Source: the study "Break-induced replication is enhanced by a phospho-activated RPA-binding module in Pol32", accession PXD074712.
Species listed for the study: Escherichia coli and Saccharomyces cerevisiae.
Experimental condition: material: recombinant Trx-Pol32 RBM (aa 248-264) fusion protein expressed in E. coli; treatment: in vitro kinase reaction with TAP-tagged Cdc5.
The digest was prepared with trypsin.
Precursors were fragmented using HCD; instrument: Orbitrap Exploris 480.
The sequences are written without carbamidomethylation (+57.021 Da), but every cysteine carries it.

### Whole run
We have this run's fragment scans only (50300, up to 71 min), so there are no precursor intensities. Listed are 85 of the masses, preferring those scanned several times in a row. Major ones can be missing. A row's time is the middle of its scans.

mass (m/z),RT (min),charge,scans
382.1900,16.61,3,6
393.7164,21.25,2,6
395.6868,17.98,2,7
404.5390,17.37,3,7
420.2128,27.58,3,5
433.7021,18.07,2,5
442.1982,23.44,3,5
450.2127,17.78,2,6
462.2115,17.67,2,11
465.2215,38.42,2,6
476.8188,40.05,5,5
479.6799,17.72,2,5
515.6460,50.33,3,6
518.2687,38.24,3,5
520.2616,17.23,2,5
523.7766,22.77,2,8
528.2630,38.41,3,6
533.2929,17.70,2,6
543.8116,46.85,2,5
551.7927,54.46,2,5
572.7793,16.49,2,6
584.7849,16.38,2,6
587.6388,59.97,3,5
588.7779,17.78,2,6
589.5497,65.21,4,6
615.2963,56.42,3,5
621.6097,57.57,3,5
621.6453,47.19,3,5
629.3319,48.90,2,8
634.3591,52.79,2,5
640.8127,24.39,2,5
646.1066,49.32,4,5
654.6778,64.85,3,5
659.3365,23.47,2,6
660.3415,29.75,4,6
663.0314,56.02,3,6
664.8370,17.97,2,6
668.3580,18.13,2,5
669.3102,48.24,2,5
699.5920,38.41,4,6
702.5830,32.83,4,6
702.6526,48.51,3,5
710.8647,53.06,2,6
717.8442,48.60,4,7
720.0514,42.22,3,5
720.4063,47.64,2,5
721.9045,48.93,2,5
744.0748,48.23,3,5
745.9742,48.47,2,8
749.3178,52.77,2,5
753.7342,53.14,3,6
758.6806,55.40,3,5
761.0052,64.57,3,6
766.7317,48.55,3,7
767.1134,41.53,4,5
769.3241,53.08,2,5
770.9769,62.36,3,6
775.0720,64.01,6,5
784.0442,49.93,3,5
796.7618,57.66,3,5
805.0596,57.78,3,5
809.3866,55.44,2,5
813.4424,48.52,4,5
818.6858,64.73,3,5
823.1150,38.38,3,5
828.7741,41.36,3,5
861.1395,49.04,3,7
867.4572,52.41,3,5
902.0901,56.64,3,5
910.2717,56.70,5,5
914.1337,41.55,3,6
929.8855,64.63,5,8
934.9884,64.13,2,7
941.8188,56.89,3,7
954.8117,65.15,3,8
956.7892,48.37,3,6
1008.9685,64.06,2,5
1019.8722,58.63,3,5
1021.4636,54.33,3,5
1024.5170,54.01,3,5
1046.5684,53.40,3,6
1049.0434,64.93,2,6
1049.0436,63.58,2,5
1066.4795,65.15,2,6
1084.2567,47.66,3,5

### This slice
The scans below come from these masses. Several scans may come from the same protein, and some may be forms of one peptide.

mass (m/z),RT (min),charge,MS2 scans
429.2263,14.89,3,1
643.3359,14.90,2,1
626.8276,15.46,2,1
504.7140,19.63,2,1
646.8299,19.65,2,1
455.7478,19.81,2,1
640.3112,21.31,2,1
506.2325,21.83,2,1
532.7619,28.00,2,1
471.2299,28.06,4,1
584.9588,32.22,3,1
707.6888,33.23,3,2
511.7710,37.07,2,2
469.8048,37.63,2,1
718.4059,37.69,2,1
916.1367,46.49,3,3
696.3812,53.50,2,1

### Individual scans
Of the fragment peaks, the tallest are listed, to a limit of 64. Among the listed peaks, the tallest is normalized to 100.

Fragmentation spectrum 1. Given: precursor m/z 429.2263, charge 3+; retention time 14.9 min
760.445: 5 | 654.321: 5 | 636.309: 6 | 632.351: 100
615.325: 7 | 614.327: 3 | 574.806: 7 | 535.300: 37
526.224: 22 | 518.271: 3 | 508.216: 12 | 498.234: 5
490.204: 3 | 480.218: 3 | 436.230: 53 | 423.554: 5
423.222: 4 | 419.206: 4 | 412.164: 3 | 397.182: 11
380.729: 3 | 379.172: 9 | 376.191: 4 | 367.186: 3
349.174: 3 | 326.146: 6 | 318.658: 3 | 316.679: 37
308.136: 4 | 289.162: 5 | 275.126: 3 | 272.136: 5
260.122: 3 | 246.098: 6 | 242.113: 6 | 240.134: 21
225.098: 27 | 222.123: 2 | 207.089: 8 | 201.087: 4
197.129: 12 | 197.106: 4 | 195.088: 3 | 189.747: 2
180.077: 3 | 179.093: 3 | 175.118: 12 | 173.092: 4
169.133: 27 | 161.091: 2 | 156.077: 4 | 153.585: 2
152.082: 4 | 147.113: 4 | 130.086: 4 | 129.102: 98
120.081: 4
Peaks accounted for: [(175.118, "y(1)+"), (289.162, "y(2)+"), (436.230, "y(3)+"), (535.300, "y(4)+"), (632.351, "y(5)+"), (316.679, "y(5)++"), (760.445, "y(6)+"), (380.729, "y(6)++"), (574.806, "y(10)++"), (225.098, "b(2)+"), (326.146, "b(3)+"), (397.182, "b(4)+"), (526.224, "b(5)+"), (654.321, "b(6)+"), (376.191, "b(7)++"), (272.136, "y(2)-NH3+"), (419.206, "y(3)-NH3+"), (518.271, "y(4)-NH3+"), (615.325, "y(5)-NH3+"), (207.089, "b(2)-H2O+"), (308.136, "b(3)-H2O+"), (379.172, "b(4)-H2O+"), (508.216, "b(5)-H2O+"), (636.309, "b(6)-H2O+"), (318.658, "b(6)-H2O++"), (367.186, "b(7)-H2O++"), (197.106, "a(2)+"), (498.234, "a(5)+"), (423.222, "precursor-H2O+++"), (423.554, "precursor-NH3+++"), (169.133, "internal-PV-CO"), (173.092, "internal-TA"), (197.129, "internal-PV"), (201.087, "internal-AE"), (242.113, "internal-STA-H2O"), (260.122, "internal-STA"), (120.081, "F immonium")]
Candidates:
#1 HSTAEKPVFNR (prob. 0.99)
Source protein: Glutamine--tRNA ligase (glnS, Q8X9H8)

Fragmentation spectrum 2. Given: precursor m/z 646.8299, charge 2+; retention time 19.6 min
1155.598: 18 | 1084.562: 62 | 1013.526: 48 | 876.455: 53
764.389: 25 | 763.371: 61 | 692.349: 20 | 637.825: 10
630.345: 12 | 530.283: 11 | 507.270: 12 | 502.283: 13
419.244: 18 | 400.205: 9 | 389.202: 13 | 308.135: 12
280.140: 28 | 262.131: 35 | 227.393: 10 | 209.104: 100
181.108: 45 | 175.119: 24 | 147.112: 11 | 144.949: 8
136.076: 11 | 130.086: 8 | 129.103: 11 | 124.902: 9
Peaks accounted for: [(175.119, "y(1)+"), (419.244, "y(3)+"), (692.349, "y(6)+"), (763.371, "y(7)+"), (876.455, "y(8)+"), (1013.526, "y(9)+"), (507.270, "y(9)++"), (1084.562, "y(10)+"), (1155.598, "y(11)+"), (209.104, "b(2)+"), (280.140, "b(3)+"), (530.283, "b(5)+"), (262.131, "b(3)-H2O+"), (181.108, "a(2)+"), (637.825, "precursor-H2O++")]
Candidates:
#1 HAAHLATGDMLR (prob. 0.99)
Source protein: Adenylate kinase (ADK1, P07170, Saccharomyces cerevisiae)

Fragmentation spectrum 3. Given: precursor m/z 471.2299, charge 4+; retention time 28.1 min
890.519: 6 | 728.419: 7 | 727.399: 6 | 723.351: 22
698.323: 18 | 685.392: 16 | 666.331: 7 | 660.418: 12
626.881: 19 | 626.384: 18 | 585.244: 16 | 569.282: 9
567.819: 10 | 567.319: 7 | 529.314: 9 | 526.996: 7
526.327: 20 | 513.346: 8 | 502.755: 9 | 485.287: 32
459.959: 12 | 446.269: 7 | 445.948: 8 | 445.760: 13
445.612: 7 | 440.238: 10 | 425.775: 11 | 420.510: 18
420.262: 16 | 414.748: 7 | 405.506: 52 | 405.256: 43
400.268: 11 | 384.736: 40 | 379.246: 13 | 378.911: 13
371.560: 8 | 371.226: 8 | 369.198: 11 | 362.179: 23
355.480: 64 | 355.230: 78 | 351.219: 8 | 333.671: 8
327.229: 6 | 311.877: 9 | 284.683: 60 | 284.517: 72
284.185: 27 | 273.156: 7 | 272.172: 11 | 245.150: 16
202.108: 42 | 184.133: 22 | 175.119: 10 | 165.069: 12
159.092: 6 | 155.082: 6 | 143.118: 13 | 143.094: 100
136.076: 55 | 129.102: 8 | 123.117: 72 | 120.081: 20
Peaks accounted for: [(175.119, "y(1)+"), (369.198, "y(3)+"), (440.238, "y(4)+"), (569.282, "y(5)+"), (666.331, "y(6)+"), (333.671, "y(6)++"), (723.351, "y(7)+"), (362.179, "y(7)++"), (585.244, "b(5)+"), (698.323, "b(6)+"), (502.755, "y(10)-NH3++"), (120.081, "F immonium"), (136.076, "Y immonium")]
Candidates:
#1 GQHFDIYQGIGPEAGHR (prob. 0.99)
Source protein: Membrane-bound lytic murein transglycosylase A (mltA, P0A936)

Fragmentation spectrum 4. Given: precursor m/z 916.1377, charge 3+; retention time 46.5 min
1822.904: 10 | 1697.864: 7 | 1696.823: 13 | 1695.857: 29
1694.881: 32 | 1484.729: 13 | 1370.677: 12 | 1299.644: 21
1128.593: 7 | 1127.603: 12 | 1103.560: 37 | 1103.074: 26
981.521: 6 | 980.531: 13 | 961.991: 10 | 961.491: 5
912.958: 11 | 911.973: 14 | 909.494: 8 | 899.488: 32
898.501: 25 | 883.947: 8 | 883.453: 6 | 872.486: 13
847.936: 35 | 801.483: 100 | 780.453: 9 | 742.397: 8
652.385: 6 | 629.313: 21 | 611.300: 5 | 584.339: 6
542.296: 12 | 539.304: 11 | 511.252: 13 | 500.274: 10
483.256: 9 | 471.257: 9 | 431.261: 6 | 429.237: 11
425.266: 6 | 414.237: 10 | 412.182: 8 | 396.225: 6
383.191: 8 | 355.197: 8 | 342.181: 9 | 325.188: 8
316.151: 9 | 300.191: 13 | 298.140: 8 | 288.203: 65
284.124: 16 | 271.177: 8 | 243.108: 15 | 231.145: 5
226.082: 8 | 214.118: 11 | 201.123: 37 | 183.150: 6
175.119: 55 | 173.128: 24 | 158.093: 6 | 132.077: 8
Peaks accounted for: [(175.119, "y(1)+"), (288.203, "y(2)+"), (425.266, "y(3)+"), (539.304, "y(4)+"), (652.385, "y(5)+"), (780.453, "y(6)+"), (909.494, "y(7)+"), (980.531, "y(8)+"), (1127.603, "y(9)+"), (1299.644, "y(11)+"), (1370.677, "y(12)+"), (1484.729, "y(13)+"), (1694.881, "y(15)+"), (847.936, "y(15)++"), (883.453, "y(16)++"), (1822.904, "y(17)+"), (911.973, "y(17)++"), (961.491, "y(18)++"), (1103.074, "y(21)++"), (201.123, "b(2)+"), (300.191, "b(3)+"), (414.237, "b(4)+"), (542.296, "b(5)+"), (158.093, "y(1)-NH3+"), (271.177, "y(2)-NH3+"), (396.225, "b(4)-H2O+"), (173.128, "a(2)+"), (214.118, "internal-VN"), (243.108, "internal-NQ"), (284.124, "internal-PDA"), (325.188, "internal-PIN"), (342.181, "internal-VNQ"), (383.191, "internal-PDAV"), (412.182, "internal-QPDA"), (511.252, "internal-PDAVGA"), (883.947, "y(16)++ iso1"), (961.991, "y(18)++ iso1")]
Candidates:
#1 SLVNQPDAVGAPINAGDFAEQINHIR (prob. 0.99)
Source protein: Membrane-bound lytic murein transglycosylase A (mltA, P0A936)

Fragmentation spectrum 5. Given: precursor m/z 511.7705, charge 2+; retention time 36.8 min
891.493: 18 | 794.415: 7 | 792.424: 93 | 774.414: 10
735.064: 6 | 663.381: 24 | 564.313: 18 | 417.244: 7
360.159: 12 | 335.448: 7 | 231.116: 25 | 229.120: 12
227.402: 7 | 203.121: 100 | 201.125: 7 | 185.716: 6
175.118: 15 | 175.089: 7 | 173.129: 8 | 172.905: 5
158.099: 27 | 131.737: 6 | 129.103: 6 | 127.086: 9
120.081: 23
Peaks accounted for: [(175.118, "y(1)+"), (417.244, "y(3)+"), (564.313, "y(4)+"), (663.381, "y(5)+"), (792.424, "y(6)+"), (891.493, "y(7)+"), (231.116, "b(2)+"), (360.159, "b(3)+"), (774.414, "y(6)-H2O+"), (203.121, "a(2)+"), (201.125, "internal-VE-CO"), (229.120, "internal-VE"), (120.081, "F immonium")]
Candidates:
#1 MVEVFLER (prob. 0.99)
Source protein: Serine hydroxymethyltransferase (glyA, Q8XA55)

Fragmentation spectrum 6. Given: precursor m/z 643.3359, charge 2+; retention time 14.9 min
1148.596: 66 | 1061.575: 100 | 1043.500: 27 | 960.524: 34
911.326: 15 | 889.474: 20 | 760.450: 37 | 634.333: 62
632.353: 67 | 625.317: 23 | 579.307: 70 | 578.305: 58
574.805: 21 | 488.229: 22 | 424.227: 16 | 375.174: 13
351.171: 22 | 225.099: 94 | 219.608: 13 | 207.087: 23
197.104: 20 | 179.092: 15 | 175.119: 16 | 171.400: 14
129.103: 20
The same neutral mass as scan 1, in a different charge state and at about the same time. Recurring here: that scan's b(2)+, y(1)+, y(5)+, y(6)+ and y(10)++.
Peaks accounted for: [(175.119, "y(1)+"), (632.353, "y(5)+"), (760.450, "y(6)+"), (889.474, "y(7)+"), (960.524, "y(8)+"), (1061.575, "y(9)+"), (1148.596, "y(10)+"), (574.805, "y(10)++"), (225.099, "b(2)+"), (207.087, "b(2)-H2O+"), (197.104, "a(2)+"), (634.333, "precursor-H2O++")]
Candidates:
#1 HSTAEKPVFNR (prob. 0.99)
Source protein: Glutamine--tRNA ligase (glnS, Q8X9H8)

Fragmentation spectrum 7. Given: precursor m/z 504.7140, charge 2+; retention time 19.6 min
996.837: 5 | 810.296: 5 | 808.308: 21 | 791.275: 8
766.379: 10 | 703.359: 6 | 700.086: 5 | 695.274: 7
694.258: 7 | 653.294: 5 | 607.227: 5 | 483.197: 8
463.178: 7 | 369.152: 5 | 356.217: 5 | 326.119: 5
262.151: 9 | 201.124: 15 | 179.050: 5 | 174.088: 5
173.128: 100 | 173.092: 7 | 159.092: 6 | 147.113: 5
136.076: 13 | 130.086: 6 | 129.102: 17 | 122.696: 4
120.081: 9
Peaks accounted for: nothing assigned
Candidates: no peptide assigned

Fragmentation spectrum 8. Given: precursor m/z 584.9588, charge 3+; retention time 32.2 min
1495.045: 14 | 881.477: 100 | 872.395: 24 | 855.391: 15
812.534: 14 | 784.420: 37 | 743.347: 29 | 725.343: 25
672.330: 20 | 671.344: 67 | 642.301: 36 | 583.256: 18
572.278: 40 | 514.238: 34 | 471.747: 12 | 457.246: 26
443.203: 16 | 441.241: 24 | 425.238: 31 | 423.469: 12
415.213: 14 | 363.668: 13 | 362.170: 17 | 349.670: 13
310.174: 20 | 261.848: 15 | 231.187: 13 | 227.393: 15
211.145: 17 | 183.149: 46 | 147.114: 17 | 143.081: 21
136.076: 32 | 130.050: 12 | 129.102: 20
Peaks accounted for: [(147.114, "y(1)+"), (310.174, "y(2)+"), (457.246, "y(3)+"), (572.278, "y(4)+"), (671.344, "y(5)+"), (784.420, "y(6)+"), (881.477, "y(7)+"), (441.241, "y(7)++"), (143.081, "b(2)+"), (443.203, "b(4)+"), (514.238, "b(5)+"), (642.301, "b(6)+"), (743.347, "b(7)+"), (872.395, "b(8)+"), (129.102, "y(1)-H2O+"), (725.343, "b(7)-H2O+"), (363.668, "b(7)-NH3++"), (183.149, "internal-PI-CO"), (211.145, "internal-PI"), (362.170, "internal-VDF"), (425.238, "internal-PIVD"), (136.076, "Y immonium")]
Candidates:
#1 AAYHAQTEPIVDFYK (prob. 0.99)
Source protein: Adenylate kinase (ADK1, P07170, Saccharomyces cerevisiae)

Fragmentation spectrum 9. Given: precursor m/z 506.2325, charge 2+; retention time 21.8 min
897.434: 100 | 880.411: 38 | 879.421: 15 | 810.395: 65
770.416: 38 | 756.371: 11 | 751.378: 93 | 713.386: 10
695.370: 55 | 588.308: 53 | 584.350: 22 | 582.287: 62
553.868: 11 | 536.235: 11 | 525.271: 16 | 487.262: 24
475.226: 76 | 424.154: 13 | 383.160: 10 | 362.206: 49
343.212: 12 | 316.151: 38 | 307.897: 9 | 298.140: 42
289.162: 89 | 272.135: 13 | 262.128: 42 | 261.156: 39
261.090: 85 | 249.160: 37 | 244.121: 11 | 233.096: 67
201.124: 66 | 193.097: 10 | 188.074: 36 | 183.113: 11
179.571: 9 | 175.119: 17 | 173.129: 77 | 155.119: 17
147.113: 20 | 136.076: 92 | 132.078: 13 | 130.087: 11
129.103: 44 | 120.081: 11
Peaks accounted for: [(175.119, "y(1)+"), (289.162, "y(2)+"), (475.226, "y(4)+"), (588.308, "y(5)+"), (751.378, "y(6)+"), (880.411, "y(7)+"), (261.090, "b(2)+"), (424.154, "b(3)+"), (272.135, "y(2)-NH3+"), (233.096, "a(2)+"), (136.076, "Y immonium")]
Candidates:
#1 MEYIADNR (prob. 0.99)
Source protein: Acid stress protein IbaG (ibaG, P0A9W6)

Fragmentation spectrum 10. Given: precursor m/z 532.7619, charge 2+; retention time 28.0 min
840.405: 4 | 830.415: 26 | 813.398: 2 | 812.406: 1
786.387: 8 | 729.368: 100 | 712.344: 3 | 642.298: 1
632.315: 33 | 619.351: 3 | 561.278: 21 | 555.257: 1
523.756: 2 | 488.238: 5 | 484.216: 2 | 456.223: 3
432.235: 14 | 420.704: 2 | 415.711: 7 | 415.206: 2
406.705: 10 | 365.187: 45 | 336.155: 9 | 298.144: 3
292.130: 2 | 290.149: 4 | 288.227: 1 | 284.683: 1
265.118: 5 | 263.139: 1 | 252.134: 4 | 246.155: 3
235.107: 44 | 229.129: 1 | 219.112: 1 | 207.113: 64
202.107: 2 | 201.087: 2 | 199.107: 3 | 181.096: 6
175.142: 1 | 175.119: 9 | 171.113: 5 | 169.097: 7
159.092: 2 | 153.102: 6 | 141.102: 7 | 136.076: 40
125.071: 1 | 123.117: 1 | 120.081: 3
Peaks accounted for: [(175.119, "y(1)+"), (246.155, "y(2)+"), (432.235, "y(3)+"), (561.278, "y(4)+"), (632.315, "y(5)+"), (729.368, "y(6)+"), (365.187, "y(6)++"), (830.415, "y(7)+"), (415.711, "y(7)++"), (235.107, "b(2)+"), (336.155, "b(3)+"), (229.129, "y(2)-NH3+"), (415.206, "y(3)-NH3+"), (712.344, "y(6)-NH3+"), (812.406, "y(7)-H2O+"), (406.705, "y(7)-H2O++"), (488.238, "y(8)-H2O++"), (207.113, "a(2)+"), (523.756, "precursor-H2O++"), (141.102, "internal-PA-CO"), (169.097, "internal-PA"), (171.113, "internal-TP-CO"), (181.096, "internal-TP-H2O"), (199.107, "internal-TP"), (201.087, "internal-AE"), (265.118, "internal-YT"), (484.216, "internal-PAEW"), (555.257, "internal-PAEWA"), (136.076, "Y immonium"), (159.092, "W immonium")]
Candidates:
#1 AYTPAEWAR (prob. 0.99)
Source protein: Acid stress protein IbaG (ibaG, P0A9W6)

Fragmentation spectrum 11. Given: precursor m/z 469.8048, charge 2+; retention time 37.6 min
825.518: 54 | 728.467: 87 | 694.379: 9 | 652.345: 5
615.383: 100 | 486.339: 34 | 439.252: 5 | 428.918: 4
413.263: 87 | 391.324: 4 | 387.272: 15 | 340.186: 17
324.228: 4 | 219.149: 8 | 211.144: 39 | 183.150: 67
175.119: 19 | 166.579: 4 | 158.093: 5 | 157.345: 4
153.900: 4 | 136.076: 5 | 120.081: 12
Peaks accounted for: [(175.119, "y(1)+"), (387.272, "y(3)+"), (486.339, "y(4)+"), (615.383, "y(5)+"), (728.467, "y(6)+"), (825.518, "y(7)+"), (413.263, "y(7)++"), (211.144, "b(2)+"), (324.228, "b(3)+"), (158.093, "y(1)-NH3+"), (183.150, "a(2)+"), (340.186, "internal-PLE"), (439.252, "internal-PLEV")]
Candidates:
#1 IPLEVIVR (prob. 0.99)
Source protein: Phosphoribosylaminoimidazole-succinocarboxamide synthase (ADE1, P27616, Saccharomyces cerevisiae)

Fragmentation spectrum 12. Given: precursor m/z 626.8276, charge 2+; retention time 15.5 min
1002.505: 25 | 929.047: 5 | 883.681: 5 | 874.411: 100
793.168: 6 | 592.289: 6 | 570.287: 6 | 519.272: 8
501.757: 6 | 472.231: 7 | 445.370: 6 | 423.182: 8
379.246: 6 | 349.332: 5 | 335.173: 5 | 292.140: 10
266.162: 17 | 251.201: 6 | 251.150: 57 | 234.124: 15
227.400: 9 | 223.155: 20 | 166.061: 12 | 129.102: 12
Peaks accounted for: [(519.272, "y(5)+"), (874.411, "y(8)+"), (1002.505, "y(9)+"), (501.757, "y(9)++"), (570.287, "y(10)++"), (251.150, "b(2)+"), (379.246, "b(3)+"), (223.155, "a(2)+"), (266.162, "internal-HK")]
Candidates:
#1 LHKPEEAAAMR (prob. 0.90)
Source protein: Protein HemY (hemY, P0ACB9)

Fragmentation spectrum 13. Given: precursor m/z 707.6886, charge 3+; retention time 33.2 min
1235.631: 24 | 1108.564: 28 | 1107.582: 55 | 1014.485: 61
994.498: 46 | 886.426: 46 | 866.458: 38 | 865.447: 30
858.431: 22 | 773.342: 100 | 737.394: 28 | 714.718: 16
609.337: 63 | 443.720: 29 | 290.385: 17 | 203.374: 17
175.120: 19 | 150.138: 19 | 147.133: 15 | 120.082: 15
Peaks accounted for: [(175.120, "y(1)+"), (609.337, "y(5)+"), (737.394, "y(6)+"), (865.447, "y(7)+"), (994.498, "y(8)+"), (1107.582, "y(9)+"), (1235.631, "y(10)+"), (773.342, "b(6)+"), (886.426, "b(7)+"), (443.720, "b(7)++"), (1014.485, "b(8)+"), (858.431, "a(7)+"), (120.082, "F immonium")]
Candidates:
#1 EREETQIQLEQQSSFLR (prob. 0.99)
Source protein: Aerobic respiration control sensor protein ArcB (arcB, P58363)

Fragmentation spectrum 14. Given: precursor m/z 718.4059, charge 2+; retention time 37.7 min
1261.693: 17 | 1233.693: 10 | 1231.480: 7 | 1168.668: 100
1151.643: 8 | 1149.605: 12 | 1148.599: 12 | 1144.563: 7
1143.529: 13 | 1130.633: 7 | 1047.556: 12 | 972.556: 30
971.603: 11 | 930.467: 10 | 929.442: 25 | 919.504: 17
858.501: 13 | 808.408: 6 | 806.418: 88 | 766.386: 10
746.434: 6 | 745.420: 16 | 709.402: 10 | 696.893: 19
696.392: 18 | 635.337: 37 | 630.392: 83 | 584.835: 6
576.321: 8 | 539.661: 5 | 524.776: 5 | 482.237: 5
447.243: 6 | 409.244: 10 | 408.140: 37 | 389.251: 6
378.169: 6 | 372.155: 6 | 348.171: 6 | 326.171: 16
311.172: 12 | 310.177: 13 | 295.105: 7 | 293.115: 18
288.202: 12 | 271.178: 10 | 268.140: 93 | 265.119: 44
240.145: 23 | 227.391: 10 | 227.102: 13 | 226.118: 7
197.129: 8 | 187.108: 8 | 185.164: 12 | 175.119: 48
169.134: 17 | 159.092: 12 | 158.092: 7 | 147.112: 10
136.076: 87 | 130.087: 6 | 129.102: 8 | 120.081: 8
Peaks accounted for: [(175.119, "y(1)+"), (288.202, "y(2)+"), (389.251, "y(3)+"), (630.392, "y(5)+"), (745.420, "y(6)+"), (858.501, "y(7)+"), (972.556, "y(8)+"), (1168.668, "y(10)+"), (584.835, "y(10)++"), (268.140, "b(2)+"), (806.418, "b(7)+"), (919.504, "b(8)+"), (1047.556, "b(9)+"), (1148.599, "b(10)+"), (1261.693, "b(11)+"), (158.092, "y(1)-NH3+"), (271.178, "y(2)-NH3+"), (1151.643, "y(10)-NH3+"), (576.321, "y(10)-NH3++"), (348.171, "b(3)-NH3+"), (240.145, "a(2)+"), (1233.693, "a(11)+"), (709.402, "precursor-H2O++"), (169.134, "internal-PV-CO"), (197.129, "internal-PV"), (311.172, "internal-PVN"), (1149.605, "b(10)+ iso1")]
Candidates:
#1 (-17.03)-QRPVNLDLQTIR (prob. 0.99)
Source protein: Succinate dehydrogenase cytochrome b556 subunit (sdhC, P69055)

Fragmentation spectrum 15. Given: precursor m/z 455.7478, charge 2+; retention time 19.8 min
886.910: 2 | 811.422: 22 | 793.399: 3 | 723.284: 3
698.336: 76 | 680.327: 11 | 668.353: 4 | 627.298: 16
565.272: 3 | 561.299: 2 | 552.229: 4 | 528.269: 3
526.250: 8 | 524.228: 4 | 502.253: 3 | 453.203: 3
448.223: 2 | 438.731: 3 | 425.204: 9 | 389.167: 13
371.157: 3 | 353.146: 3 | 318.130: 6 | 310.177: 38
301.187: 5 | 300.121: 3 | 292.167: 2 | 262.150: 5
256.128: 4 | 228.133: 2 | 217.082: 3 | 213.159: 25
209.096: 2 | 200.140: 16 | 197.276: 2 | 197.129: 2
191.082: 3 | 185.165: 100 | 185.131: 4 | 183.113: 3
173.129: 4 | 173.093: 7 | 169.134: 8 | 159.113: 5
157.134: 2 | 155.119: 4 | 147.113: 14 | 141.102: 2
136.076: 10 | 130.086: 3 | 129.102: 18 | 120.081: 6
Peaks accounted for: [(147.113, "y(1)+"), (310.177, "y(2)+"), (425.204, "y(3)+"), (526.250, "y(4)+"), (627.298, "y(5)+"), (698.336, "y(6)+"), (811.422, "y(7)+"), (213.159, "b(2)+"), (129.102, "y(1)-H2O+"), (130.086, "y(1)-NH3+"), (292.167, "y(2)-H2O+"), (680.327, "y(6)-H2O+"), (185.165, "a(2)+"), (157.134, "internal-LA-CO"), (173.093, "internal-AT"), (185.131, "internal-LA"), (217.082, "internal-TD"), (300.121, "internal-TTD-H2O"), (318.130, "internal-TTD"), (389.167, "internal-ATTD"), (136.076, "Y immonium")]
Candidates:
#1 VLATTDYK (prob. 0.99)
Source protein: Free methionine-R-sulfoxide reductase (msrC, P76270)

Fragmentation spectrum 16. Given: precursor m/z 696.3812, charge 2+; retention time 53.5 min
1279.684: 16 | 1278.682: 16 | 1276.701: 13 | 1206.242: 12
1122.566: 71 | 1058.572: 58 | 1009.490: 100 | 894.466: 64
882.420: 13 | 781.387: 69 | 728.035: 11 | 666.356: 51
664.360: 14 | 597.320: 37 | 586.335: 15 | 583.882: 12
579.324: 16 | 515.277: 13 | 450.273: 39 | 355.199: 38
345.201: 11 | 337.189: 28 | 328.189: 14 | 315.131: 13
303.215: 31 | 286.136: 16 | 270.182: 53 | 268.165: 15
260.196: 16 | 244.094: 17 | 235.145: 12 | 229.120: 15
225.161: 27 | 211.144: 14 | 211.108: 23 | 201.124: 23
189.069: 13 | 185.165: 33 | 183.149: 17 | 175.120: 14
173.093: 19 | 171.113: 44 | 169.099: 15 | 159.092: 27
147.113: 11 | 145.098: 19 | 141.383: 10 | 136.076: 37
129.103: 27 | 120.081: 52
Peaks accounted for: [(175.120, "y(1)+"), (579.324, "y(5)+"), (666.356, "y(6)+"), (781.387, "y(7)+"), (894.466, "y(8)+"), (1009.490, "y(9)+"), (1122.566, "y(10)+"), (1278.682, "y(12)+"), (171.113, "b(2)+"), (270.182, "b(3)+"), (201.124, "internal-TV"), (229.120, "internal-LD"), (328.189, "internal-VLD"), (120.081, "F immonium"), (1279.684, "y(12)+ iso1")]
Candidates:
#1 IGVLDIDSTVFGR (prob. 0.99)
Source protein: Free methionine-R-sulfoxide reductase (msrC, P76270)

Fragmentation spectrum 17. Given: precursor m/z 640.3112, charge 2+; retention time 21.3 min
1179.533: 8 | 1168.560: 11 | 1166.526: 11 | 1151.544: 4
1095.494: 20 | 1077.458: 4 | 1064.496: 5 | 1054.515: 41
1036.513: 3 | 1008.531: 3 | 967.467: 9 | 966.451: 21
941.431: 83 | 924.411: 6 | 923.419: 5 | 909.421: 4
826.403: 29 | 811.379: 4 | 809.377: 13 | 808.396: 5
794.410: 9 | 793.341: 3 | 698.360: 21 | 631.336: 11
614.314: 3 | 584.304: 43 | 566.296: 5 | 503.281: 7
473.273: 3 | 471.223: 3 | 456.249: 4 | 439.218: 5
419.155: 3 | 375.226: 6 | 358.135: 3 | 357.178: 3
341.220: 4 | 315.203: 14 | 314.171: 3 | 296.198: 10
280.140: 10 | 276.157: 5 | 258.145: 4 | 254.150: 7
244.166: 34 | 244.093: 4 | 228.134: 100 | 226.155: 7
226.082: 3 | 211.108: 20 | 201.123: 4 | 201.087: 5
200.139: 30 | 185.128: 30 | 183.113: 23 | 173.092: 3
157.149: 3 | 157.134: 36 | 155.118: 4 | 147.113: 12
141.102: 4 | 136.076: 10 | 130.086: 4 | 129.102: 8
Peaks accounted for: [(147.113, "y(1)+"), (276.157, "y(2)+"), (375.226, "y(3)+"), (503.281, "y(4)+"), (631.336, "y(5)+"), (794.410, "y(6)+"), (909.421, "y(7)+"), (966.451, "y(8)+"), (1095.494, "y(9)+"), (1166.526, "y(10)+"), (185.128, "b(2)+"), (314.171, "b(3)+"), (129.102, "y(1)-H2O+"), (130.086, "y(1)-NH3+"), (258.145, "y(2)-H2O+"), (614.314, "y(5)-NH3+"), (157.134, "a(2)+"), (357.178, "internal-QVE"), (136.076, "Y immonium")]
Candidates:
#1 LAEGDYQQVEK (prob. 0.99)
Source protein: Protein HemY (hemY, P0ACB9)

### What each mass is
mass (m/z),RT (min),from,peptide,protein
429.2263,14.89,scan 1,HSTAEKPVFNR,glnS
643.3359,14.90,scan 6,HSTAEKPVFNR,glnS
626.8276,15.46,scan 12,LHKPEEAAAMR,hemY
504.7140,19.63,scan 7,unknown,-
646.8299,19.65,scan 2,HAAHLATGDMLR,ADK1
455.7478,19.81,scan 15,VLATTDYK,msrC
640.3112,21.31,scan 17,LAEGDYQQVEK,hemY
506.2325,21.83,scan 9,MEYIADNR,ibaG
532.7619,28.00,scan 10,AYTPAEWAR,ibaG
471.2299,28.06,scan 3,GQHFDIYQGIGPEAGHR,mltA
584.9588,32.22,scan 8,AAYHAQTEPIVDFYK,ADK1
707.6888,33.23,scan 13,EREETQIQLEQQSSFLR,arcB
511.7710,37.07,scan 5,MVEVFLER,glyA
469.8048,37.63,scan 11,IPLEVIVR,ADE1
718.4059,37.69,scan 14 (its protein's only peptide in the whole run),(-17.03)-QRPVNLDLQTIR,sdhC (rests on one peptide)
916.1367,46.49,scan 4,SLVNQPDAVGAPINAGDFAEQINHIR,mltA
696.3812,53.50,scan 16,IGVLDIDSTVFGR,msrC

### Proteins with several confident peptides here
- Scans 2 and 8: 2 peptides of Adenylate kinase (ADK1, P07170, Saccharomyces cerevisiae). These scans cover residues 31-42 and 180-194 of its 222 residues.
- Scans 3 and 4: 2 peptides of Membrane-bound lytic murein transglycosylase A (mltA, P0A936). These scans cover residues 42-67 and 324-340 of its 365 residues.
- Scans 9 and 10: 2 peptides of Acid stress protein IbaG (ibaG, P0A9W6). These scans cover residues 54-61 and 69-77 of its 84 residues.
- Scans 12 and 17: 2 peptides of Protein HemY (hemY, P0ACB9). These scans cover residues 95-105 and 374-384 of its 398 residues.
- Scans 15 and 16: 2 peptides of Free methionine-R-sulfoxide reductase (msrC, P76270). These scans cover residues 119-131 and 150-157 of its 165 residues.